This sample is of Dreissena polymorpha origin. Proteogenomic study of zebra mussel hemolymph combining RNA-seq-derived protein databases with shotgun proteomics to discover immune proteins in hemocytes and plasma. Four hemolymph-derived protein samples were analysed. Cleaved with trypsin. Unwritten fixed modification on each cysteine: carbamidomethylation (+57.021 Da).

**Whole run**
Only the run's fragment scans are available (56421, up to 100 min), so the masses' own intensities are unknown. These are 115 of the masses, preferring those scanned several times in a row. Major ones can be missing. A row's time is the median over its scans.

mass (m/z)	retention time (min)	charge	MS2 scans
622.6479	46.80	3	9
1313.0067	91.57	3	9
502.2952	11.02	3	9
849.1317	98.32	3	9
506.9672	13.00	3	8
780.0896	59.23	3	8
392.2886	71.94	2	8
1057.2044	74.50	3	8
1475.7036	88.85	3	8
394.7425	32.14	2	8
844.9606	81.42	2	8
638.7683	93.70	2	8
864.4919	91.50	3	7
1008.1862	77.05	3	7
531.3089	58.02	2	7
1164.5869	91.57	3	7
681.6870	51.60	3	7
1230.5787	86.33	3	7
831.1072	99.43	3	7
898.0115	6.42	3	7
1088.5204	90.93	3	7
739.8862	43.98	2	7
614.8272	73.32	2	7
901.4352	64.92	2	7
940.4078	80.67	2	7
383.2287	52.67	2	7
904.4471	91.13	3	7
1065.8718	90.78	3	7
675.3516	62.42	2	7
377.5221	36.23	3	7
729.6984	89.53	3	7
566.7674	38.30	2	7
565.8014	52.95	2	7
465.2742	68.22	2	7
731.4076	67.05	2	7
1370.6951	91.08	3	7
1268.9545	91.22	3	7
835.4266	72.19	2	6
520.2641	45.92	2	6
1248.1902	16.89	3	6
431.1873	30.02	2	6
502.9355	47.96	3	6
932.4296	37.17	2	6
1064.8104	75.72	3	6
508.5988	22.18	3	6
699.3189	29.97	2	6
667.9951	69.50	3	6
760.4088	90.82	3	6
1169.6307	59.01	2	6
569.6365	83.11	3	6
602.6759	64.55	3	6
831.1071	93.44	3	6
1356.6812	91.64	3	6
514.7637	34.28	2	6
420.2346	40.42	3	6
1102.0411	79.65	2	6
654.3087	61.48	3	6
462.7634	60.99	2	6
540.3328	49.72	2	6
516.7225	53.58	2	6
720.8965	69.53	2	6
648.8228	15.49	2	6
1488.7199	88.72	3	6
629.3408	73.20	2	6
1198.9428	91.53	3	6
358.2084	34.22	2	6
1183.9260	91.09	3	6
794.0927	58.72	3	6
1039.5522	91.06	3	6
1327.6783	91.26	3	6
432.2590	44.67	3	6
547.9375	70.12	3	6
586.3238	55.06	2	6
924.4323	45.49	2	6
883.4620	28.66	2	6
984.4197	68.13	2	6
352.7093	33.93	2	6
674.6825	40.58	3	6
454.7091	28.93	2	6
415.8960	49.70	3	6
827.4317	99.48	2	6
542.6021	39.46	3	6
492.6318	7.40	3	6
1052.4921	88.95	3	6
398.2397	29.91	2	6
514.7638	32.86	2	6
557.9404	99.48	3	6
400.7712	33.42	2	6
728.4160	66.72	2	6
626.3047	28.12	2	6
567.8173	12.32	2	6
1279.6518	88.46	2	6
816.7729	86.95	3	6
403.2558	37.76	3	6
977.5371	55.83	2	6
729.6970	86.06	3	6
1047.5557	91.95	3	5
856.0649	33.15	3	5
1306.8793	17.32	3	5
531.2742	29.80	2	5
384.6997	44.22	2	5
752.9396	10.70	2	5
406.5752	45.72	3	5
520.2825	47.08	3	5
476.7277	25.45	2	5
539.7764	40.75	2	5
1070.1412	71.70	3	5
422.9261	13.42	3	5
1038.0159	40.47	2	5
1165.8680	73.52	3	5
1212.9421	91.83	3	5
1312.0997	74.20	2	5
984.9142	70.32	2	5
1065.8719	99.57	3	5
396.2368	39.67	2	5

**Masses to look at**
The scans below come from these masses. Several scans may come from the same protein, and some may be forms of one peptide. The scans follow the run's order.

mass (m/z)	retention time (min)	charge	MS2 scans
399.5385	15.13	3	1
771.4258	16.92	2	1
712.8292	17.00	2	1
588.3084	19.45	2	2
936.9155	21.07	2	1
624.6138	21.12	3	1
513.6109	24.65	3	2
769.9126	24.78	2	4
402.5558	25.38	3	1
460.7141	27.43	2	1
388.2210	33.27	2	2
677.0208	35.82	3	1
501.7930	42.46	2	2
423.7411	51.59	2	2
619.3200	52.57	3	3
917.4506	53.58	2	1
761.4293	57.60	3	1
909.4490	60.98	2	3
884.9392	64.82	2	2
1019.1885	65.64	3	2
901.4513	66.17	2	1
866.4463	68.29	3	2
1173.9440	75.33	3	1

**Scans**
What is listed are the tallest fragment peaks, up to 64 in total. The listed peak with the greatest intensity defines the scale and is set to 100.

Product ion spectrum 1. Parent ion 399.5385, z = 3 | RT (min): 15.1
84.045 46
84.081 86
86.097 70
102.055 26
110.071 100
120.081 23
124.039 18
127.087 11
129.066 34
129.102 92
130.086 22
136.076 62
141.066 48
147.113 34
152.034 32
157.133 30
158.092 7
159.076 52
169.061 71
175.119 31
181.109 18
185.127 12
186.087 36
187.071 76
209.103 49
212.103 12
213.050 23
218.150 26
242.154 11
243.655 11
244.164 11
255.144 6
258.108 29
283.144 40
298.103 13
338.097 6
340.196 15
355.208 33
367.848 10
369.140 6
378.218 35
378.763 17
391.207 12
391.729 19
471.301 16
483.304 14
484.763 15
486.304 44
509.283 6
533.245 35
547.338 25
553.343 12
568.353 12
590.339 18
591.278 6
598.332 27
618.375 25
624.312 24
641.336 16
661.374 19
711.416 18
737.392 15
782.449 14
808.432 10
Top hit: no confident match

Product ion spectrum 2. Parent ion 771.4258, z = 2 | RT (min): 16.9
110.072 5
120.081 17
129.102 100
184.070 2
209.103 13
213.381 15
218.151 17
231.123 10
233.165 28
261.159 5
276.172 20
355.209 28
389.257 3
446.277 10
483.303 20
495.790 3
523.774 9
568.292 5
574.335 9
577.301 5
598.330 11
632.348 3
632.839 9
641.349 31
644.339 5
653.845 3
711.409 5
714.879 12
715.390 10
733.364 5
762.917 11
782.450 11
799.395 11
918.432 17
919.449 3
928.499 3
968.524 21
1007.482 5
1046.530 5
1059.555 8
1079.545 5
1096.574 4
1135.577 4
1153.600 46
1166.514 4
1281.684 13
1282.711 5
Top hit: IFKGQGEALDKHAK
Confidence: high, 99%
Protein: Malate dehydrogenase (DPMN_087807, A0A9D4KTC6)
Fragment matches:
m/z 110.072: imm H
m/z 120.081: imm F
m/z 129.102: y1-H2O
m/z 209.103: int(HA)
m/z 218.151: y2
m/z 233.165: a2
m/z 261.159: b2
m/z 276.172: int(FK)
m/z 355.209: y3
m/z 389.257: b3
m/z 446.277: b4
m/z 483.303: y4
m/z 568.292: y11-H2O++
m/z 574.335: b5
m/z 577.301: y11++
m/z 598.330: y5
m/z 632.348: y12-H2O++
m/z 632.839: y12-NH3++
m/z 641.349: y12++
m/z 653.845: b12-H2O++
m/z 711.409: y6
m/z 714.879: y13++
m/z 762.917: precursor-NH3++
m/z 782.450: y7
m/z 968.524: y9
m/z 1059.555: b10
m/z 1079.545: y10-NH3
m/z 1096.574: y10
m/z 1135.577: y11-H2O
m/z 1153.600: y11
m/z 1281.684: y12

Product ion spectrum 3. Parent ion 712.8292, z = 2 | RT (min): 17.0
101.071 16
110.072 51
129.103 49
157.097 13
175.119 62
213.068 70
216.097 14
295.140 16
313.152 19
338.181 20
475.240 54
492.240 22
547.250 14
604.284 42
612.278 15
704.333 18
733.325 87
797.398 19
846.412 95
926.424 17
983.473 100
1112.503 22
Top hit: PSQEHLEEHYR
Confidence: high, 99%
Protein: Nucleoside diphosphate kinase (DPMN_116739, A0A9D4KPC5)
Fragment matches:
m/z 101.071: imm Q
m/z 110.072: imm H
m/z 157.097: a2
m/z 175.119: y1
m/z 216.097: int(SQ)
m/z 295.140: b3-H2O
m/z 313.152: b3
m/z 338.181: y2
m/z 475.240: y3
m/z 492.240: y7++
m/z 604.284: y4
m/z 612.278: y9-NH3++
m/z 733.325: y5
m/z 846.412: y6
m/z 983.473: y7
m/z 1112.503: y8

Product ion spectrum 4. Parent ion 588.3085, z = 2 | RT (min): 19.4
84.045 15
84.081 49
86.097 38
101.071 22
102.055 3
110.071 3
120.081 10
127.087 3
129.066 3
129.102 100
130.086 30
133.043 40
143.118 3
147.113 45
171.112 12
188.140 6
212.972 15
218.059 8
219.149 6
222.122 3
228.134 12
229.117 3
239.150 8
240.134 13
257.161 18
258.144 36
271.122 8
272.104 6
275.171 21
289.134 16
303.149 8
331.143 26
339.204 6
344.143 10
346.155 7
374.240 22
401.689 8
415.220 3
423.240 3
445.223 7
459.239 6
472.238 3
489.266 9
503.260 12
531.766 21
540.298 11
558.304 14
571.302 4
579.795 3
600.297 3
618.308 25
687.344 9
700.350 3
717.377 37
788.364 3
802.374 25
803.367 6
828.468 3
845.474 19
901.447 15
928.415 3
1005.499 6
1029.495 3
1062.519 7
Top hit: LGCKVEDVQK
Confidence: high, 99%
Protein: Malate dehydrogenase (DPMN_087807, A0A9D4KTC6)
Fragment matches:
m/z 84.045: imm E-H2O
m/z 84.081: imm K-NH3
m/z 86.097: imm L/I
m/z 101.071: imm Q
m/z 102.055: imm E
m/z 129.102: y1-H2O
m/z 130.086: y1-NH3
m/z 133.043: imm C(cam)
m/z 143.118: a2
m/z 147.113: y1
m/z 171.112: b2
m/z 218.059: int(GC)
m/z 228.134: int(VQ)
m/z 229.117: int(VE)
m/z 257.161: y2-H2O
m/z 258.144: y2-NH3
m/z 275.171: y2
m/z 289.134: int(CK)
m/z 303.149: a3
m/z 331.143: b3
m/z 344.143: int(VED)
m/z 346.155: int(GCK)
m/z 374.240: y3
m/z 401.689: b7++
m/z 423.240: y7++
m/z 445.223: int(GCKV)
m/z 459.239: b4
m/z 472.238: y4-NH3
m/z 489.266: y4
m/z 503.260: y8++
m/z 531.766: y9++
m/z 540.298: b5-H2O
m/z 558.304: b5
m/z 579.795: precursor-NH3++
m/z 600.297: y5-H2O
m/z 618.308: y5
m/z 687.344: b6
m/z 700.350: y6-NH3
m/z 717.377: y6
m/z 802.374: b7
m/z 845.474: y7
m/z 901.447: b8
m/z 1005.499: y8
m/z 1029.495: b9
m/z 1062.519: y9

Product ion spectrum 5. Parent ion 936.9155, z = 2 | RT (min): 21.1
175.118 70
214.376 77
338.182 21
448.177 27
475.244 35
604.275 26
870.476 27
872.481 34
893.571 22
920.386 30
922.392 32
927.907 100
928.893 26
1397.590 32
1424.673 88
Top hit: MCRPSQEHLEEHYR as its M+1 isotope
Confidence: fairly high, 90%
Protein: Nucleoside diphosphate kinase (DPMN_116739, A0A9D4KPC5)
Fragment matches:
m/z 175.118: y1
m/z 338.182: y2
m/z 448.177: b3
m/z 475.244: y3
m/z 604.275: y4
m/z 927.907: precursor-NH3++
m/z 1397.590: b11
m/z 1424.673: y11

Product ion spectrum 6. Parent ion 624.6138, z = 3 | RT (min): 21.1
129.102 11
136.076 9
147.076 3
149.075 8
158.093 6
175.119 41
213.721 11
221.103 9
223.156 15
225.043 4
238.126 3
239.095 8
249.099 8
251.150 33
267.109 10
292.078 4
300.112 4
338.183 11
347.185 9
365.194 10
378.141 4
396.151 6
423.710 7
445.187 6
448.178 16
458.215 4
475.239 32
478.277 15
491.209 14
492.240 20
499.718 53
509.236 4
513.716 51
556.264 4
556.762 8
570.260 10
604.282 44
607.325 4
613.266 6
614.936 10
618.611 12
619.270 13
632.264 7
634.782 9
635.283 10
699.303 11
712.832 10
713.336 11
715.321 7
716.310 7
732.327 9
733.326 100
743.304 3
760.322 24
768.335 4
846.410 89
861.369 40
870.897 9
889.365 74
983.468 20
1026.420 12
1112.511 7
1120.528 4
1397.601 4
Relative to scan 3, the neutral mass is about 447.18 Da heavier. Recurring here: that scan's y2, y3, y4, y5, y6, y7, y7++ and y8. Moved by the same mass: that scan's b3 to 760.322 (b6 here).
Top hit: MCRPSQEHLEEHYR
Confidence: high, 99%
Protein: Nucleoside diphosphate kinase (DPMN_116739, A0A9D4KPC5)
Fragment matches:
m/z 136.076: imm Y
m/z 158.093: y1-NH3
m/z 175.119: y1
m/z 223.156: int(HL-CO)
m/z 238.126: y3++
m/z 249.099: int(EH-H2O)
m/z 251.150: int(HL)
m/z 267.109: int(EH)
m/z 292.078: b2
m/z 338.183: y2
m/z 378.141: int(EEH-H2O)
m/z 396.151: int(EEH)
m/z 423.710: y6++
m/z 445.187: b7++
m/z 448.178: b3
m/z 458.215: y3-NH3
m/z 475.239: y3
m/z 492.240: y7++
m/z 509.236: int(EHLE)
m/z 513.716: b8++
m/z 556.762: y8++
m/z 570.260: b9++
m/z 604.282: y4
m/z 618.611: precursor-H2O+++
m/z 632.264: b5
m/z 634.782: b10++
m/z 635.283: b10++ M+1
m/z 699.303: b11++
m/z 712.832: y11++
m/z 713.336: y11++ M+1
m/z 715.321: y5-H2O
m/z 732.327: a6
m/z 733.326: y5
m/z 743.304: b6-NH3
m/z 760.322: b6
m/z 846.410: y6
m/z 861.369: a7
m/z 870.897: y13++
m/z 889.365: b7
m/z 983.468: y7
m/z 1026.420: b8
m/z 1112.511: y8
m/z 1397.601: b11

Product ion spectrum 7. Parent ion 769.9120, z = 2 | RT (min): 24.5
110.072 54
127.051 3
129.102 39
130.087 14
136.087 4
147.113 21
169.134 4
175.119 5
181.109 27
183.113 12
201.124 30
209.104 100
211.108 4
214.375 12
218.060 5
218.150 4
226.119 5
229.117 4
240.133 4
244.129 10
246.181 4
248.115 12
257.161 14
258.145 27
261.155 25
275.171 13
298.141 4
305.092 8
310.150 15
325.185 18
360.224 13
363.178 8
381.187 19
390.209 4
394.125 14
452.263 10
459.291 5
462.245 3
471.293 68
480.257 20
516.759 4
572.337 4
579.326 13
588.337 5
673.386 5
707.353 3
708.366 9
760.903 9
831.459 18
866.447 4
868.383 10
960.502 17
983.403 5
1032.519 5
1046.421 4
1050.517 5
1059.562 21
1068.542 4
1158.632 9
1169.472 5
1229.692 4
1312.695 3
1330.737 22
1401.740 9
Top hit: HATAVVEGTTTPVQK
Confidence: high, 99%
Protein: Malate dehydrogenase (DPMN_087807, A0A9D4KTC6)
Fragment matches:
m/z 110.072: imm H
m/z 129.102: y1-H2O
m/z 130.087: y1-NH3
m/z 147.113: y1
m/z 181.109: a2
m/z 201.124: int(VE-CO)
m/z 209.104: b2
m/z 211.108: int(VE-H2O)
m/z 226.119: int(ATA-H2O)
m/z 229.117: int(VE)
m/z 244.129: int(ATA)
m/z 257.161: y2-H2O
m/z 258.145: y2-NH3
m/z 275.171: y2
m/z 310.150: b3
m/z 325.185: int(PVQ)
m/z 363.178: b4-H2O
m/z 381.187: b4
m/z 452.263: a5
m/z 462.245: b5-H2O
m/z 471.293: y4
m/z 480.257: b5
m/z 572.337: y5
m/z 579.326: b6
m/z 673.386: y6
m/z 708.366: b7
m/z 760.903: precursor-H2O++
m/z 831.459: y8
m/z 866.447: b9
m/z 960.502: y9
m/z 1050.517: b11-H2O
m/z 1059.562: y10
m/z 1068.542: b11
m/z 1158.632: y11
m/z 1229.692: y12
m/z 1312.695: y13-H2O
m/z 1330.737: y13
m/z 1401.740: y14

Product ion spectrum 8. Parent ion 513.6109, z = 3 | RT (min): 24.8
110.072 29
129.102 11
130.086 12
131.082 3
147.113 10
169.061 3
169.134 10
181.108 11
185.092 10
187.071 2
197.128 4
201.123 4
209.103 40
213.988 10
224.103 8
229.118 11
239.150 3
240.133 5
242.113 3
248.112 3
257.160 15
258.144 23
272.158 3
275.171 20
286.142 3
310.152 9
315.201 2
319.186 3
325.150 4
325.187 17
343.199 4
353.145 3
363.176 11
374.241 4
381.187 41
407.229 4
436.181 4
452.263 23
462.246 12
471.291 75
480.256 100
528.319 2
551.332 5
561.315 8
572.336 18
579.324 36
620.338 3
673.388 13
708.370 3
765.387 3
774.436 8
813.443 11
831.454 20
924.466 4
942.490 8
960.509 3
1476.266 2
Same neutral mass as scan 7, in a different charge state and at about the same time. Recurring here: that scan's b7, y1, y2, y4, y5, y6, y8 and y9.
Top hit: HATAVVEGTTTPVQK
Confidence: high, 99%
Protein: Malate dehydrogenase (DPMN_087807, A0A9D4KTC6)
Fragment matches:
m/z 110.072: imm H
m/z 129.102: y1-H2O
m/z 130.086: y1-NH3
m/z 147.113: y1
m/z 169.061: int(EG-H2O)
m/z 169.134: int(PV-CO)
m/z 181.108: a2
m/z 187.071: int(EG)
m/z 197.128: int(PV)
m/z 201.123: int(VE-CO)
m/z 209.103: b2
m/z 229.118: int(VE)
m/z 257.160: y2-H2O
m/z 258.144: y2-NH3
m/z 272.158: int(TAV)
m/z 275.171: y2
m/z 286.142: int(VEG)
m/z 310.152: b3
m/z 325.187: int(PVQ)
m/z 343.199: int(ATAV)
m/z 363.176: b4-H2O
m/z 374.241: y3
m/z 381.187: b4
m/z 407.229: y8-H2O++
m/z 452.263: a5
m/z 462.246: b5-H2O
m/z 471.291: y4
m/z 480.256: b5
m/z 551.332: a6
m/z 561.315: b6-H2O
m/z 572.336: y5
m/z 579.324: b6
m/z 673.388: y6
m/z 708.370: b7
m/z 765.387: b8
m/z 774.436: y7
m/z 813.443: y8-H2O
m/z 831.454: y8
m/z 942.490: y9-H2O
m/z 960.509: y9

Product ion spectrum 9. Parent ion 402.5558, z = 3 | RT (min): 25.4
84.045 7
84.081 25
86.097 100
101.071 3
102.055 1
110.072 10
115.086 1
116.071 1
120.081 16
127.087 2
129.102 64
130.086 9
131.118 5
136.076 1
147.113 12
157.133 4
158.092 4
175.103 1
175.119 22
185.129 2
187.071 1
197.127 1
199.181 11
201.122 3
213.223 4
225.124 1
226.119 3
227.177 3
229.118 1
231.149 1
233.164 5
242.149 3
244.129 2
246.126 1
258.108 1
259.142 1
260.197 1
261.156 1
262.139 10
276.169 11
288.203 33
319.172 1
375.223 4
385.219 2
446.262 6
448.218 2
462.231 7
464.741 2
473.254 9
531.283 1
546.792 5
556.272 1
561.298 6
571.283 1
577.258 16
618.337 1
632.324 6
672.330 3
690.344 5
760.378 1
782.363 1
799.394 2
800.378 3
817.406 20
Compared with scan 2, this peptide measures about 336.19 Da lighter. Shared peaks include scan 2's b2. Moved by the same mass: scan 2's y4 to 147.113 (y1 here), y5 to 262.139 (y2 here), y6 to 375.223 (y3 here), y7 to 446.262 (y4 here), y9 to 632.324 (y6 here).
Top hit: IFKGQGEALDK
Confidence: high, 99%
Protein: Malate dehydrogenase (DPMN_087807, A0A9D4KTC6)
Fragment matches:
m/z 84.045: imm E-H2O
m/z 84.081: imm K-NH3
m/z 86.097: imm L/I
m/z 101.071: imm Q
m/z 102.055: imm E
m/z 120.081: imm F
m/z 129.102: y1-H2O
m/z 130.086: y1-NH3
m/z 147.113: y1
m/z 157.133: int(AL-CO)
m/z 185.129: int(AL)
m/z 187.071: int(GE)
m/z 201.122: int(LD-CO)
m/z 229.118: int(LD)
m/z 233.164: a2
m/z 244.129: y2-H2O
m/z 258.108: int(GEA)
m/z 261.156: b2
m/z 262.139: y2
m/z 276.169: int(FK)
m/z 375.223: y3
m/z 446.262: y4
m/z 464.741: y9-NH3++
m/z 473.254: y9++
m/z 546.792: y10++
m/z 632.324: y6
m/z 760.378: y7
m/z 799.394: y8-H2O
m/z 800.378: y8-NH3
m/z 817.406: y8

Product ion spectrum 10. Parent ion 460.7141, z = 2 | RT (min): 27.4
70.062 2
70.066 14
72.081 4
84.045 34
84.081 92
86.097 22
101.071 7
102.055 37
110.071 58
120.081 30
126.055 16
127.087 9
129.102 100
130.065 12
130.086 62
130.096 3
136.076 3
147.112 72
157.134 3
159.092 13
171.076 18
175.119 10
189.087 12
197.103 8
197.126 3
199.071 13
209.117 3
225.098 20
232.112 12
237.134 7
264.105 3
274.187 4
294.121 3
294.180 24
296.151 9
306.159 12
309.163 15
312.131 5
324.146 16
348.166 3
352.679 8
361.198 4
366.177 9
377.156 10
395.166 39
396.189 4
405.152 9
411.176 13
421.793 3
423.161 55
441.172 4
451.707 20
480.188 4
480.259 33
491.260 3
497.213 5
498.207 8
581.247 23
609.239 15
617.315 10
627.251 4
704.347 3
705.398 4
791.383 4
Top hit: ESSHWFK
Confidence: fairly high, 90%
Protein: Nucleoside diphosphate kinase (DPMN_116739, A0A9D4KPC5)
Fragment matches:
m/z 84.045: imm E-H2O
m/z 84.081: imm K-NH3
m/z 102.055: a1
m/z 110.071: imm H
m/z 120.081: imm F
m/z 129.102: y1-H2O
m/z 130.086: y1-NH3
m/z 147.112: y1
m/z 159.092: imm W
m/z 189.087: a2
m/z 197.103: int(SH-CO)
m/z 199.071: b2-H2O
m/z 225.098: int(SH)
m/z 294.121: int(SSH-H2O)
m/z 294.180: y2
m/z 296.151: int(HW-CO)
m/z 309.163: y4++
m/z 312.131: int(SSH)
m/z 324.146: int(HW)
m/z 352.679: y5++
m/z 411.176: int(SHW)
m/z 423.161: b4-H2O
m/z 441.172: b4
m/z 451.707: precursor-H2O++
m/z 480.259: y3
m/z 498.207: int(SSHW)
m/z 609.239: b5-H2O
m/z 617.315: y4
m/z 627.251: b5
m/z 704.347: y5
m/z 791.383: y6

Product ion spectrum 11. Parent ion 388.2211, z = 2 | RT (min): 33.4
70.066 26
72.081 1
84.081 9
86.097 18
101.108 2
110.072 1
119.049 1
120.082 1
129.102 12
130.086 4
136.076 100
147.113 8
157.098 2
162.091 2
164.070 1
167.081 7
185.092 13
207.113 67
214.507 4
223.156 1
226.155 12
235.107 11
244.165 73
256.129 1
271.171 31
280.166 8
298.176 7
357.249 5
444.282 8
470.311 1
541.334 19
Top hit: YAPSIPK
Confidence: high, 99%
Protein: Malate dehydrogenase (DPMN_087807, A0A9D4KTC6)
Fragment matches:
m/z 70.066: imm P
m/z 84.081: imm K-NH3
m/z 86.097: imm L/I
m/z 101.108: imm K
m/z 129.102: y1-H2O
m/z 130.086: y1-NH3
m/z 136.076: imm Y
m/z 147.113: y1
m/z 157.098: int(PS-CO)
m/z 167.081: int(PS-H2O)
m/z 185.092: int(PS)
m/z 207.113: a2
m/z 226.155: y2-H2O
m/z 235.107: b2
m/z 244.165: y2
m/z 256.129: int(APS)
m/z 271.171: y5++
m/z 298.176: y6-NH3++
m/z 357.249: y3
m/z 444.282: y4
m/z 541.334: y5

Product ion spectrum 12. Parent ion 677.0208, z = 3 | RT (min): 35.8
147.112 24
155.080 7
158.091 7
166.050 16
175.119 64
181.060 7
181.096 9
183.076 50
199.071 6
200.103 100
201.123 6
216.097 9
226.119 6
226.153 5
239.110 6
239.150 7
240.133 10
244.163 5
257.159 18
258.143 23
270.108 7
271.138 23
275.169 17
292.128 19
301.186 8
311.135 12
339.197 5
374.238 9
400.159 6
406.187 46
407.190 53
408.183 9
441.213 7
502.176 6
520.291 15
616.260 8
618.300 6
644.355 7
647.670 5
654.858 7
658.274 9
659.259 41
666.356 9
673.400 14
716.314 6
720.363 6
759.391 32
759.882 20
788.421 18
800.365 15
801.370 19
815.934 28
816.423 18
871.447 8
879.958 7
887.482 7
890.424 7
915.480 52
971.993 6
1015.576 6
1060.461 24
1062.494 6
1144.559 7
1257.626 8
Against scan 4, the neutral mass is about 853.44 Da heavier. Recurring here: scan 4's y1, y2, y3 and y5.
Top hit: AQAQIADRLGCKVEDVQK
Confidence: high, 99%
Protein: Malate dehydrogenase (DPMN_087807, A0A9D4KTC6)
Fragment matches:
m/z 147.112: y1
m/z 183.076: b2-NH3
m/z 200.103: b2
m/z 257.159: y2-H2O
m/z 258.143: y2-NH3
m/z 271.138: b3
m/z 275.169: y2
m/z 374.238: y3
m/z 618.300: y5
m/z 666.356: y11++
m/z 759.391: y13++
m/z 815.934: y14++
m/z 871.447: y15-NH3++
m/z 879.958: y15++
m/z 915.480: y16++

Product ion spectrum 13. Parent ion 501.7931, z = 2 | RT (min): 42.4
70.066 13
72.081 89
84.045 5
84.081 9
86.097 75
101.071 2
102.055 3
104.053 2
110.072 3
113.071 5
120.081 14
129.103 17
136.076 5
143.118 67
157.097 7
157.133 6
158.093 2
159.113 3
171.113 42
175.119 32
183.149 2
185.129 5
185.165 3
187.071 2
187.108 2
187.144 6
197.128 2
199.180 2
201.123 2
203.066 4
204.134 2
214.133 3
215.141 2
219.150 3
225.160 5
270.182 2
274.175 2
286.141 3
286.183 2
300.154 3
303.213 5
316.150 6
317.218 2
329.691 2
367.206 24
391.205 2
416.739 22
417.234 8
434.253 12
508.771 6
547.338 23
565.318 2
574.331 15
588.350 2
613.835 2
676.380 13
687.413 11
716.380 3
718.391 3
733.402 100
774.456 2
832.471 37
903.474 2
Top hit: GLVGEIMKR
Confidence: high, 99%
Protein: Nucleoside diphosphate kinase (DPMN_116739, A0A9D4KPC5)
Fragment matches:
m/z 72.081: imm V
m/z 84.045: imm E-H2O
m/z 84.081: imm K-NH3
m/z 86.097: imm L/I
m/z 102.055: imm E
m/z 104.053: imm M
m/z 129.103: int(VG-CO)
m/z 143.118: a2
m/z 157.097: int(VG)
m/z 158.093: y1-NH3
m/z 171.113: b2
m/z 175.119: y1
m/z 187.071: int(GE)
m/z 270.182: b3
m/z 274.175: y4++
m/z 286.141: int(VGE)
m/z 300.154: int(GEI)
m/z 303.213: y2
m/z 329.691: y5-H2O++
m/z 367.206: y6++
m/z 416.739: y7++
m/z 434.253: y3
m/z 547.338: y4
m/z 676.380: y5
m/z 716.380: y6-NH3
m/z 733.402: y6
m/z 832.471: y7

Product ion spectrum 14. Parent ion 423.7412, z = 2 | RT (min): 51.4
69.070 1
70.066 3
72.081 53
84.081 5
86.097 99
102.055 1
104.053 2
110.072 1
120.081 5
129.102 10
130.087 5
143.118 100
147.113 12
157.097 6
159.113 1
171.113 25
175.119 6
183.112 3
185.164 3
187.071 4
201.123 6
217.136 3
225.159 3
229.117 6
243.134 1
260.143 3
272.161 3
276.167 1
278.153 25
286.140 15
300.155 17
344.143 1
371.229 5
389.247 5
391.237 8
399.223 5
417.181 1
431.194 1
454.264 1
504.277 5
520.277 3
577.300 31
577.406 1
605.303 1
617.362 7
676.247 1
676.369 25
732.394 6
Relative to scan 13, the neutral mass is about 156.10 Da lighter. Recurring here: scan 13's b2. Moved by the same mass: scan 13's y2 to 147.113 (y1 here), y3 to 278.153 (y2 here), y4 to 391.237 (y3 here), y5 to 520.277 (y4 here), y6 to 577.300 (y5 here).
Top hit: GLVGEIMK
Confidence: high, 99%
Protein: Nucleoside diphosphate kinase (DPMN_116739, A0A9D4KPC5)
Fragment matches:
m/z 72.081: imm V
m/z 84.081: imm K-NH3
m/z 86.097: imm L/I
m/z 102.055: imm E
m/z 104.053: imm M
m/z 129.102: y1-H2O
m/z 130.087: y1-NH3
m/z 143.118: a2
m/z 147.113: y1
m/z 157.097: int(VG)
m/z 171.113: b2
m/z 187.071: int(GE)
m/z 243.134: int(EI)
m/z 260.143: y2-H2O
m/z 278.153: y2
m/z 286.140: int(VGE)
m/z 300.155: int(GEI)
m/z 391.237: y3
m/z 399.223: int(LVGE)
m/z 431.194: int(GEIM)
m/z 520.277: y4
m/z 577.300: y5
m/z 676.369: y6

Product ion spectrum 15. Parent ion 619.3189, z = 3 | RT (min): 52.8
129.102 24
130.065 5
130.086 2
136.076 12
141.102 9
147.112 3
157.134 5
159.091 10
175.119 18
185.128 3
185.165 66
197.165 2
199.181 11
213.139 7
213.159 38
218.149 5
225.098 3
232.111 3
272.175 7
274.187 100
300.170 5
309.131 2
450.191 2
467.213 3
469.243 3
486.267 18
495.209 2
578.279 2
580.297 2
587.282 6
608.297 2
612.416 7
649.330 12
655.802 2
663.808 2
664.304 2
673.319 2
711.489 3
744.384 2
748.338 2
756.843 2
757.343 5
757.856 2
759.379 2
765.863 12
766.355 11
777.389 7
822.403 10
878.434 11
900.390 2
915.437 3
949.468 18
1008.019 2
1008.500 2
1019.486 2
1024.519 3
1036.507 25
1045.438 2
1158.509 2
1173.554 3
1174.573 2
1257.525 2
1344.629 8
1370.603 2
Top hit: VIIWGNHSATQYPDVR
Confidence: high, 99%
Protein: Malate dehydrogenase (DPMN_087807, A0A9D4KTC6)
Fragment matches:
m/z 136.076: imm Y
m/z 159.091: imm W
m/z 175.119: y1
m/z 185.165: a2
m/z 213.159: b2
m/z 225.098: int(HS)
m/z 272.175: int(IW-CO)
m/z 274.187: y2
m/z 300.170: int(IW)
m/z 309.131: int(GNH)
m/z 469.243: y4-NH3
m/z 486.267: y4
m/z 495.209: int(WGNH)
m/z 578.279: y10-H2O++
m/z 587.282: y10++
m/z 649.330: y5
m/z 663.808: y12-H2O++
m/z 664.304: y12-NH3++
m/z 756.843: y13-H2O++
m/z 757.343: y13-NH3++
m/z 759.379: y6-H2O
m/z 765.863: y13++
m/z 777.389: y6
m/z 822.403: y14++
m/z 878.434: y7
m/z 949.468: y8
m/z 1019.486: y9-NH3
m/z 1036.507: y9
m/z 1173.554: y10
m/z 1344.629: y12

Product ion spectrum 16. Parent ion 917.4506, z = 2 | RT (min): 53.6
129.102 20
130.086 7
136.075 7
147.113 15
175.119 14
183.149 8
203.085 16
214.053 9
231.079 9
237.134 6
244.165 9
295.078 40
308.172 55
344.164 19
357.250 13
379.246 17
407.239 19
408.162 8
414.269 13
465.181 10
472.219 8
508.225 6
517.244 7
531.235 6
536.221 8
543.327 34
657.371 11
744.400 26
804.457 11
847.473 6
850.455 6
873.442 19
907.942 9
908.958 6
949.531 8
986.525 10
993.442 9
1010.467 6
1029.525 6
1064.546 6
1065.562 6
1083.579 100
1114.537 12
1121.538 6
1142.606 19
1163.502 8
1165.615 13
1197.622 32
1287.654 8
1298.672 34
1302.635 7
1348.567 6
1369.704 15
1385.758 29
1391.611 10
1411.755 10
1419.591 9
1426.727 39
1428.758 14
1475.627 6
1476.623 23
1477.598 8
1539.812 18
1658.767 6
Top hit: M[Oxidation]M[Oxidation]LGATNPLESNPGTIR
Confidence: fairly high, 90%
Protein: Nucleoside diphosphate kinase (DPMN_116739, A0A9D4KPC5)
Fragment matches:
m/z 175.119: y1
m/z 231.079: b2-CH4SO
m/z 295.078: b2
m/z 344.164: b3-CH4SO
m/z 408.162: b3
m/z 465.181: b4
m/z 472.219: b5-CH4SO
m/z 508.225: a5
m/z 536.221: b5
m/z 543.327: y5
m/z 657.371: y6
m/z 744.400: y7
m/z 873.442: y8
m/z 986.525: y9
m/z 1065.562: y10-H2O
m/z 1083.579: y10
m/z 1197.622: y11
m/z 1298.672: y12
m/z 1369.704: y13
m/z 1426.727: y14
m/z 1539.812: y15

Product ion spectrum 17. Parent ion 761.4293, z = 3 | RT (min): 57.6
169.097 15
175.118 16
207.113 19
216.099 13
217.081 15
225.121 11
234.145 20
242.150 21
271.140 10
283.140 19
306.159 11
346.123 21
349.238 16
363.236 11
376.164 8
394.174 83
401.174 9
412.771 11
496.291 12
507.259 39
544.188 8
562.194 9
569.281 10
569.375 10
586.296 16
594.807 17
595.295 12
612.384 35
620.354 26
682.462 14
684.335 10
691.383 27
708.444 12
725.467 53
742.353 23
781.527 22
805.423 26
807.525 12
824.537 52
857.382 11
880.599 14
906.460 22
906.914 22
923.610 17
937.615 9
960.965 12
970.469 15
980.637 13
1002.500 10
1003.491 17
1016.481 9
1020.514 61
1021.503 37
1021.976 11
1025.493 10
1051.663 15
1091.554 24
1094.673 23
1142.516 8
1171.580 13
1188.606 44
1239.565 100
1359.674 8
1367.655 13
Top hit: KNVK[Carbamyl]VIVVGNPANTNALICSK
Confidence: medium, 75%
Next best: K[Carbamyl]NVKVIVVGNPANTNALICSK, very low, 10%
Protein: Malate dehydrogenase (DPMN_087807, A0A9D4KTC6)
Fragment matches (best match):
m/z 169.097: int(PA)
m/z 216.099: int(NT)
m/z 234.145: y2
m/z 271.140: int(VGN)
m/z 283.140: int(NPA)
m/z 363.236: b6++
m/z 376.164: y3-H2O
m/z 394.174: y3
m/z 412.771: b7++
m/z 496.291: b4-NH3
m/z 507.259: y4
m/z 586.296: y11-NH3++
m/z 594.807: y11++
m/z 612.384: b5
m/z 620.354: y5
m/z 691.383: y6
m/z 708.444: b6-NH3
m/z 725.467: b6
m/z 805.423: y7
m/z 824.537: b7
m/z 906.460: y8
m/z 923.610: b8
m/z 980.637: b9
m/z 1002.500: y9-H2O
m/z 1003.491: y9-NH3
m/z 1020.514: y9
m/z 1091.554: y10
m/z 1094.673: b10
m/z 1171.580: y11-NH3
m/z 1188.606: y11
m/z 1359.674: y13

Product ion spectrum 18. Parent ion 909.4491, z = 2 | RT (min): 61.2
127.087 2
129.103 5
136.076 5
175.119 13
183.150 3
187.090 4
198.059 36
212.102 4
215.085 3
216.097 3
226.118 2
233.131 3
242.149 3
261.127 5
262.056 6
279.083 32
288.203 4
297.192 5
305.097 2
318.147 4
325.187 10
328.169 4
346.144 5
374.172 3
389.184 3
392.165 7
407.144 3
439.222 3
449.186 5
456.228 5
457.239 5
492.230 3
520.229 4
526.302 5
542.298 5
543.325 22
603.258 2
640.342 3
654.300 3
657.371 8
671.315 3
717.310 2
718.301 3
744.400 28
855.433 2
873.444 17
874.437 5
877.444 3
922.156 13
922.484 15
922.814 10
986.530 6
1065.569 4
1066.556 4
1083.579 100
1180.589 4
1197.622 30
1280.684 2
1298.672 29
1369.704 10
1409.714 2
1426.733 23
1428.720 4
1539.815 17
Against scan 16, the neutral mass is about 16.00 Da lighter. Shared peaks include that scan's y8, y9, y10, y11, y12, y13, y14 and y15. Shifted by that mass: scan 16's b2 to 279.083, b3 to 392.165, b4 to 449.186, b5 to 520.229.
Top hit: MM[Oxidation]LGATNPLESNPGTIR
Confidence: fairly high, 85%
Next best: M[Oxidation]MLGATNPLESNPGTIR, very low, 10%
Protein: Nucleoside diphosphate kinase (DPMN_116739, A0A9D4KPC5)
Fragment matches (best match):
m/z 175.119: y1
m/z 212.102: int(NP)
m/z 215.085: b2-CH4SO
m/z 216.097: int(TN)
m/z 233.131: int(M[Oxidation]L-CO)
m/z 242.149: int(LGA)
m/z 261.127: int(M[Oxidation]L)
m/z 279.083: b2
m/z 288.203: y2
m/z 318.147: int(M[Oxidation]LG)
m/z 325.187: int(NPL)
m/z 328.169: b3-CH4SO
m/z 389.184: int(M[Oxidation]LGA)
m/z 392.165: b3
m/z 449.186: b4
m/z 456.228: b5-CH4SO
m/z 492.230: a5
m/z 520.229: b5
m/z 526.302: y5-NH3
m/z 542.298: y10++
m/z 543.325: y5
m/z 603.258: b6-H2O
m/z 640.342: y6-NH3
m/z 657.371: y6
m/z 671.315: b7-CH4SO
m/z 717.310: b7-H2O
m/z 744.400: y7
m/z 855.433: y8-H2O
m/z 873.444: y8
m/z 877.444: precursor-CH4SO++
m/z 986.530: y9
m/z 1065.569: y10-H2O
m/z 1066.556: y10-NH3
m/z 1083.579: y10
m/z 1180.589: y11-NH3
m/z 1197.622: y11
m/z 1298.672: y12
m/z 1369.704: y13
m/z 1409.714: y14-NH3
m/z 1426.733: y14
m/z 1539.815: y15

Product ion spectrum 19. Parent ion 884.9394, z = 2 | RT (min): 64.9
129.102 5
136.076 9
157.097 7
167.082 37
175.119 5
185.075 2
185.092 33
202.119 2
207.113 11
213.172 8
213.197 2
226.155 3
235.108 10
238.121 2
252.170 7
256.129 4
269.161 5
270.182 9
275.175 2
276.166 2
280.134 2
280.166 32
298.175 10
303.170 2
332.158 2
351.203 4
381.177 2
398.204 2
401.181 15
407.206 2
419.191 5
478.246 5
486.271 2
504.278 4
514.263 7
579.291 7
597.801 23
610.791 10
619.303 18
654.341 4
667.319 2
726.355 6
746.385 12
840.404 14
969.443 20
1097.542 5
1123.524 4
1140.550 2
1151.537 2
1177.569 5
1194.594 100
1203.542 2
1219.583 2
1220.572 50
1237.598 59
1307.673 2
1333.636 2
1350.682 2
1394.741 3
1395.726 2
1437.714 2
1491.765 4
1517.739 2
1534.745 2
Against scan 11, the neutral mass is about 993.44 Da heavier. The peaks in common include that scan's b2. Shifted by that mass: scan 11's y1 to 1140.550 (y9 here), y2 to 1237.598 (y10 here), y3 to 1350.682 (y11 here), y4 to 1437.714 (y12 here).
Top hit: YAPSIPK[Carbamyl]ENFTAMTR
Confidence: fairly high, 90%
Protein: Malate dehydrogenase (DPMN_087807, A0A9D4KTC6)
Fragment matches:
m/z 136.076: imm Y
m/z 157.097: int(PS-CO)
m/z 167.082: int(PS-H2O)
m/z 175.119: y1
m/z 185.092: int(PS)
m/z 207.113: a2
m/z 235.108: b2
m/z 238.121: int(APS-H2O)
m/z 256.129: int(APS)
m/z 269.161: int(PK[Carbamyl])
m/z 276.166: y2
m/z 280.166: int(PSI-H2O)
m/z 298.175: int(PSI)
m/z 332.158: b3
m/z 398.204: int(PK[Carbamyl]E)
m/z 401.181: b4-H2O
m/z 407.206: y3
m/z 419.191: b4
m/z 478.246: y4
m/z 514.263: b5-H2O
m/z 579.291: y5
m/z 610.791: y10-NH3++
m/z 619.303: y10++
m/z 726.355: y6
m/z 840.404: y7
m/z 969.443: y8
m/z 1123.524: y9-NH3
m/z 1140.550: y9
m/z 1219.583: y10-H2O
m/z 1220.572: y10-NH3
m/z 1237.598: y10
m/z 1350.682: y11
m/z 1437.714: y12
m/z 1517.739: y13-NH3

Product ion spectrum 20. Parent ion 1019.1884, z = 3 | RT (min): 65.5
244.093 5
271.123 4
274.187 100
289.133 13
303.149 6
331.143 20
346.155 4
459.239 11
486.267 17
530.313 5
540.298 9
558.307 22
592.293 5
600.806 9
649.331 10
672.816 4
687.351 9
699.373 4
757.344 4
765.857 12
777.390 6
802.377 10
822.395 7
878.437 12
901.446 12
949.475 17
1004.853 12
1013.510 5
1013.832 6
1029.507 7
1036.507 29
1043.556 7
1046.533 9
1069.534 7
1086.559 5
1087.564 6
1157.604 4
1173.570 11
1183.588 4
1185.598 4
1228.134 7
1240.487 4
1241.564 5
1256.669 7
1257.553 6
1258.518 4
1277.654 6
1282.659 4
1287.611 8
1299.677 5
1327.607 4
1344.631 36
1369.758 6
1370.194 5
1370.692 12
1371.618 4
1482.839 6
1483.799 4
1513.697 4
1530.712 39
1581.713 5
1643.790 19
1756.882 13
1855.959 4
Against scan 15, the neutral mass is about 1199.61 Da heavier. Recurring here: scan 15's y6, y7, y8, y9, y10, y12, y13++ and y14++.
Top hit: LGCKVEDVQK[Carbamyl]VIIWGNHSATQYPDVR
Confidence: fairly high, 90%
Protein: Malate dehydrogenase (DPMN_087807, A0A9D4KTC6)
Fragment matches:
m/z 274.187: y2
m/z 289.133: int(CK)
m/z 303.149: a3
m/z 331.143: b3
m/z 346.155: int(GCK)
m/z 459.239: b4
m/z 486.267: y4
m/z 530.313: a5
m/z 540.298: b5-H2O
m/z 558.307: b5
m/z 592.293: b10-NH3++
m/z 600.806: b10++
m/z 649.331: y5
m/z 672.816: y12++
m/z 687.351: b6
m/z 757.344: y13-NH3++
m/z 765.857: y13++
m/z 777.390: y6
m/z 802.377: b7
m/z 822.395: y14++
m/z 878.437: y7
m/z 901.446: b8
m/z 949.475: y8
m/z 1013.510: precursor-NH3+++
m/z 1029.507: b9
m/z 1036.507: y9
m/z 1069.534: y18-NH3++
m/z 1173.570: y10
m/z 1183.588: b10-NH3
m/z 1287.611: y11
m/z 1299.677: b11
m/z 1327.607: y12-NH3
m/z 1344.631: y12
m/z 1513.697: y13-NH3
m/z 1530.712: y13
m/z 1643.790: y14
m/z 1756.882: y15
m/z 1855.959: y16

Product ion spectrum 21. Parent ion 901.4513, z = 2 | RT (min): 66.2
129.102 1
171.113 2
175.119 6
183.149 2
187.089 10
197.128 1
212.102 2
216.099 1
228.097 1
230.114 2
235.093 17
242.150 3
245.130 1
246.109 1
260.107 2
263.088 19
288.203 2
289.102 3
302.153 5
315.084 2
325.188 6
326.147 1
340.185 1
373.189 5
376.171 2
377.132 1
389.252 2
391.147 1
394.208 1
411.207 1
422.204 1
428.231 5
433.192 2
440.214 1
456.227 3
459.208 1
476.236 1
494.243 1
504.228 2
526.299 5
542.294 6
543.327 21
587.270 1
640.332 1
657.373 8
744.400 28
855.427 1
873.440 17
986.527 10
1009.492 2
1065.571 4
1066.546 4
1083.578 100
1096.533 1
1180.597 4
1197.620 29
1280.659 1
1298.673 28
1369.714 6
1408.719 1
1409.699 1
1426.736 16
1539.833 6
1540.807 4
Compared with scan 18, the neutral mass is about 16.00 Da lighter. Shared peaks include scan 18's y9, y10, y10++, y11, y12, y13, y14 and y15. Moved by the same mass: scan 18's b2 to 263.088, b3 to 376.171, b4 to 433.192, b5 to 504.228.
Top hit: MMLGATNPLESNPGTIR
Confidence: high, 99%
Protein: Nucleoside diphosphate kinase (DPMN_116739, A0A9D4KPC5)
Fragment matches:
m/z 171.113: int(LG)
m/z 175.119: y1
m/z 212.102: int(NP)
m/z 216.099: int(TN)
m/z 230.114: int(GAT)
m/z 235.093: a2
m/z 242.150: int(LGA)
m/z 245.130: int(ML)
m/z 263.088: b2
m/z 288.203: y2
m/z 302.153: int(MLG)
m/z 325.188: int(NPL)
m/z 340.185: int(PLE)
m/z 373.189: int(MLGA)
m/z 376.171: b3
m/z 389.252: y3
m/z 433.192: b4
m/z 476.236: a5
m/z 504.228: b5
m/z 526.299: y5-NH3
m/z 542.294: y10++
m/z 543.327: y5
m/z 587.270: b6-H2O
m/z 640.332: y6-NH3
m/z 657.373: y6
m/z 744.400: y7
m/z 855.427: y8-H2O
m/z 873.440: y8
m/z 986.527: y9
m/z 1065.571: y10-H2O
m/z 1066.546: y10-NH3
m/z 1083.578: y10
m/z 1180.597: y11-NH3
m/z 1197.620: y11
m/z 1280.659: y12-H2O
m/z 1298.673: y12
m/z 1369.714: y13
m/z 1408.719: y14-H2O
m/z 1409.699: y14-NH3
m/z 1426.736: y14
m/z 1539.833: y15

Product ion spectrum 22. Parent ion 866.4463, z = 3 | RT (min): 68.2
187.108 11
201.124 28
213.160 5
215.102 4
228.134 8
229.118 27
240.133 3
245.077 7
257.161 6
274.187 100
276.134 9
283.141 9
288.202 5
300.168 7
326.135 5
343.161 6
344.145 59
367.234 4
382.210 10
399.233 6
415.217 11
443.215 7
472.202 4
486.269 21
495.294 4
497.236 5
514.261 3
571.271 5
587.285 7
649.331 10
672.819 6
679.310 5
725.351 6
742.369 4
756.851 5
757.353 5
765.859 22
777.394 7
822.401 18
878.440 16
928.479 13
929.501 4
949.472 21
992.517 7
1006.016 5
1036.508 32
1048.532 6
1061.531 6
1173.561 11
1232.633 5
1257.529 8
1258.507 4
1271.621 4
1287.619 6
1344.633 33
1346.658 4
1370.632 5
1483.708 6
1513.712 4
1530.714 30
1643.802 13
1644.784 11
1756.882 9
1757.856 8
Relative to scan 20, this peptide measures about 458.23 Da lighter. Recurring here: scan 20's y11, y12, y12++, y13, y13++, y14, y14++ and y15. Moved by the same mass: that scan's b6 to 229.118 (b2 here), b7 to 344.145 (b3 here), b8 to 443.215 (b4 here), b9 to 571.271 (b5 here).
Top hit: VEDVQK[Carbamyl]VIIWGNHSATQYPDVR
Confidence: fairly high, 90%
Protein: Malate dehydrogenase (DPMN_087807, A0A9D4KTC6)
Fragment matches:
m/z 187.108: int(DV-CO)
m/z 201.124: a2
m/z 213.160: int(VI)
m/z 215.102: int(DV)
m/z 228.134: int(VQ)
m/z 229.118: b2
m/z 245.077: int(ED)
m/z 257.161: y2-NH3
m/z 274.187: y2
m/z 300.168: int(QK[Carbamyl])
m/z 326.135: b3-H2O
m/z 343.161: int(DVQ)
m/z 344.145: b3
m/z 399.233: int(VQK[Carbamyl])
m/z 415.217: a4
m/z 443.215: b4
m/z 472.202: int(EDVQ)
m/z 486.269: y4
m/z 514.261: int(DVQK[Carbamyl])
m/z 571.271: b5
m/z 587.285: y10++
m/z 649.331: y5
m/z 672.819: y12++
m/z 725.351: b6-NH3
m/z 742.369: b6
m/z 756.851: y13-H2O++
m/z 757.353: y13-NH3++
m/z 765.859: y13++
m/z 777.394: y6
m/z 822.401: y14++
m/z 878.440: y7
m/z 928.479: y16++
m/z 949.472: y8
m/z 1036.508: y9
m/z 1173.561: y10
m/z 1287.619: y11
m/z 1344.633: y12
m/z 1530.714: y13
m/z 1643.802: y14
m/z 1756.882: y15

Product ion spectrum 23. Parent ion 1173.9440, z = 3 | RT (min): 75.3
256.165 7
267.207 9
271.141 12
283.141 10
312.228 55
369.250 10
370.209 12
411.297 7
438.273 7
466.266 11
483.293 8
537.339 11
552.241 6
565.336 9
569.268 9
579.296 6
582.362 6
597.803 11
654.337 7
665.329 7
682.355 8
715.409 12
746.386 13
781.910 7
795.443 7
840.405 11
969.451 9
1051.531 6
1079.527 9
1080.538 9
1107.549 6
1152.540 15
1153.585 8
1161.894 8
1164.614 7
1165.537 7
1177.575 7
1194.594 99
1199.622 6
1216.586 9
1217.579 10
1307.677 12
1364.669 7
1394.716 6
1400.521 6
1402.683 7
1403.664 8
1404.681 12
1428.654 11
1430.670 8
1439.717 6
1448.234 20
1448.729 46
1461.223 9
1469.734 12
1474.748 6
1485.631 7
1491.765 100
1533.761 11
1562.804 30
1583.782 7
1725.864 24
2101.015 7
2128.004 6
Top hit: unknown

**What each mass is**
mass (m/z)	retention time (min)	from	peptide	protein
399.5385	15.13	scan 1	no label	-
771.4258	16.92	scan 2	IFKGQGEALDKHAK	Malate dehydrogenase (A0A9D4KTC6)
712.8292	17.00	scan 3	PSQEHLEEHYR	Nucleoside diphosphate kinase (A0A9D4KPC5)
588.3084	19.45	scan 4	LGCKVEDVQK	Malate dehydrogenase (A0A9D4KTC6)
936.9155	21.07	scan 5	MCRPSQEHLEEHYR as its M+1 isotope	Nucleoside diphosphate kinase (A0A9D4KPC5)
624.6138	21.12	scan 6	MCRPSQEHLEEHYR	Nucleoside diphosphate kinase (A0A9D4KPC5)
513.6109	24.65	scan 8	HATAVVEGTTTPVQK	Malate dehydrogenase (A0A9D4KTC6)
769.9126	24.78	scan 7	HATAVVEGTTTPVQK	Malate dehydrogenase (A0A9D4KTC6)
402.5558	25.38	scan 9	IFKGQGEALDK	Malate dehydrogenase (A0A9D4KTC6)
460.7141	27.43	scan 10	ESSHWFK	Nucleoside diphosphate kinase (A0A9D4KPC5)
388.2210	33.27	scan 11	YAPSIPK	Malate dehydrogenase (A0A9D4KTC6)
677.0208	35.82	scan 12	AQAQIADRLGCKVEDVQK	Malate dehydrogenase (A0A9D4KTC6)
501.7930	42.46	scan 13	GLVGEIMKR	Nucleoside diphosphate kinase (A0A9D4KPC5)
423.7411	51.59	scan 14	GLVGEIMK	Nucleoside diphosphate kinase (A0A9D4KPC5)
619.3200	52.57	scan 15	VIIWGNHSATQYPDVR	Malate dehydrogenase (A0A9D4KTC6)
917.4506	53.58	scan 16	M[Oxidation]M[Oxidation]LGATNPLESNPGTIR	Nucleoside diphosphate kinase (A0A9D4KPC5)
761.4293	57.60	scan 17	KNVK[Carbamyl]VIVVGNPANTNALICSK (site uncertain)	Malate dehydrogenase (A0A9D4KTC6)
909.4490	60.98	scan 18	MM[Oxidation]LGATNPLESNPGTIR (site uncertain)	Nucleoside diphosphate kinase (A0A9D4KPC5)
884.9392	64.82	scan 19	YAPSIPK[Carbamyl]ENFTAMTR	Malate dehydrogenase (A0A9D4KTC6)
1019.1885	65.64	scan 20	LGCKVEDVQK[Carbamyl]VIIWGNHSATQYPDVR	Malate dehydrogenase (A0A9D4KTC6)
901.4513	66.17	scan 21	MMLGATNPLESNPGTIR	Nucleoside diphosphate kinase (A0A9D4KPC5)
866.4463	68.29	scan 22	VEDVQK[Carbamyl]VIIWGNHSATQYPDVR	Malate dehydrogenase (A0A9D4KTC6)
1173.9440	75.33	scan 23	no label	-

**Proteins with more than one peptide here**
- Scans 2, 4, 7, 8, 9, 11, 12, 15, 17, 19, 20 and 22: 11 peptides of Malate dehydrogenase (DPMN_087807, A0A9D4KTC6). These scans cover residues 108-157 and 163-211 of its 333 residues.
- Scans 3, 5, 6, 10, 13, 14, 16, 18 and 21: 6 peptides of Nucleoside diphosphate kinase (DPMN_116739, A0A9D4KPC5). These scans cover residues 21-29, 42-55, 91-107 and 131-137 of its 154 residues.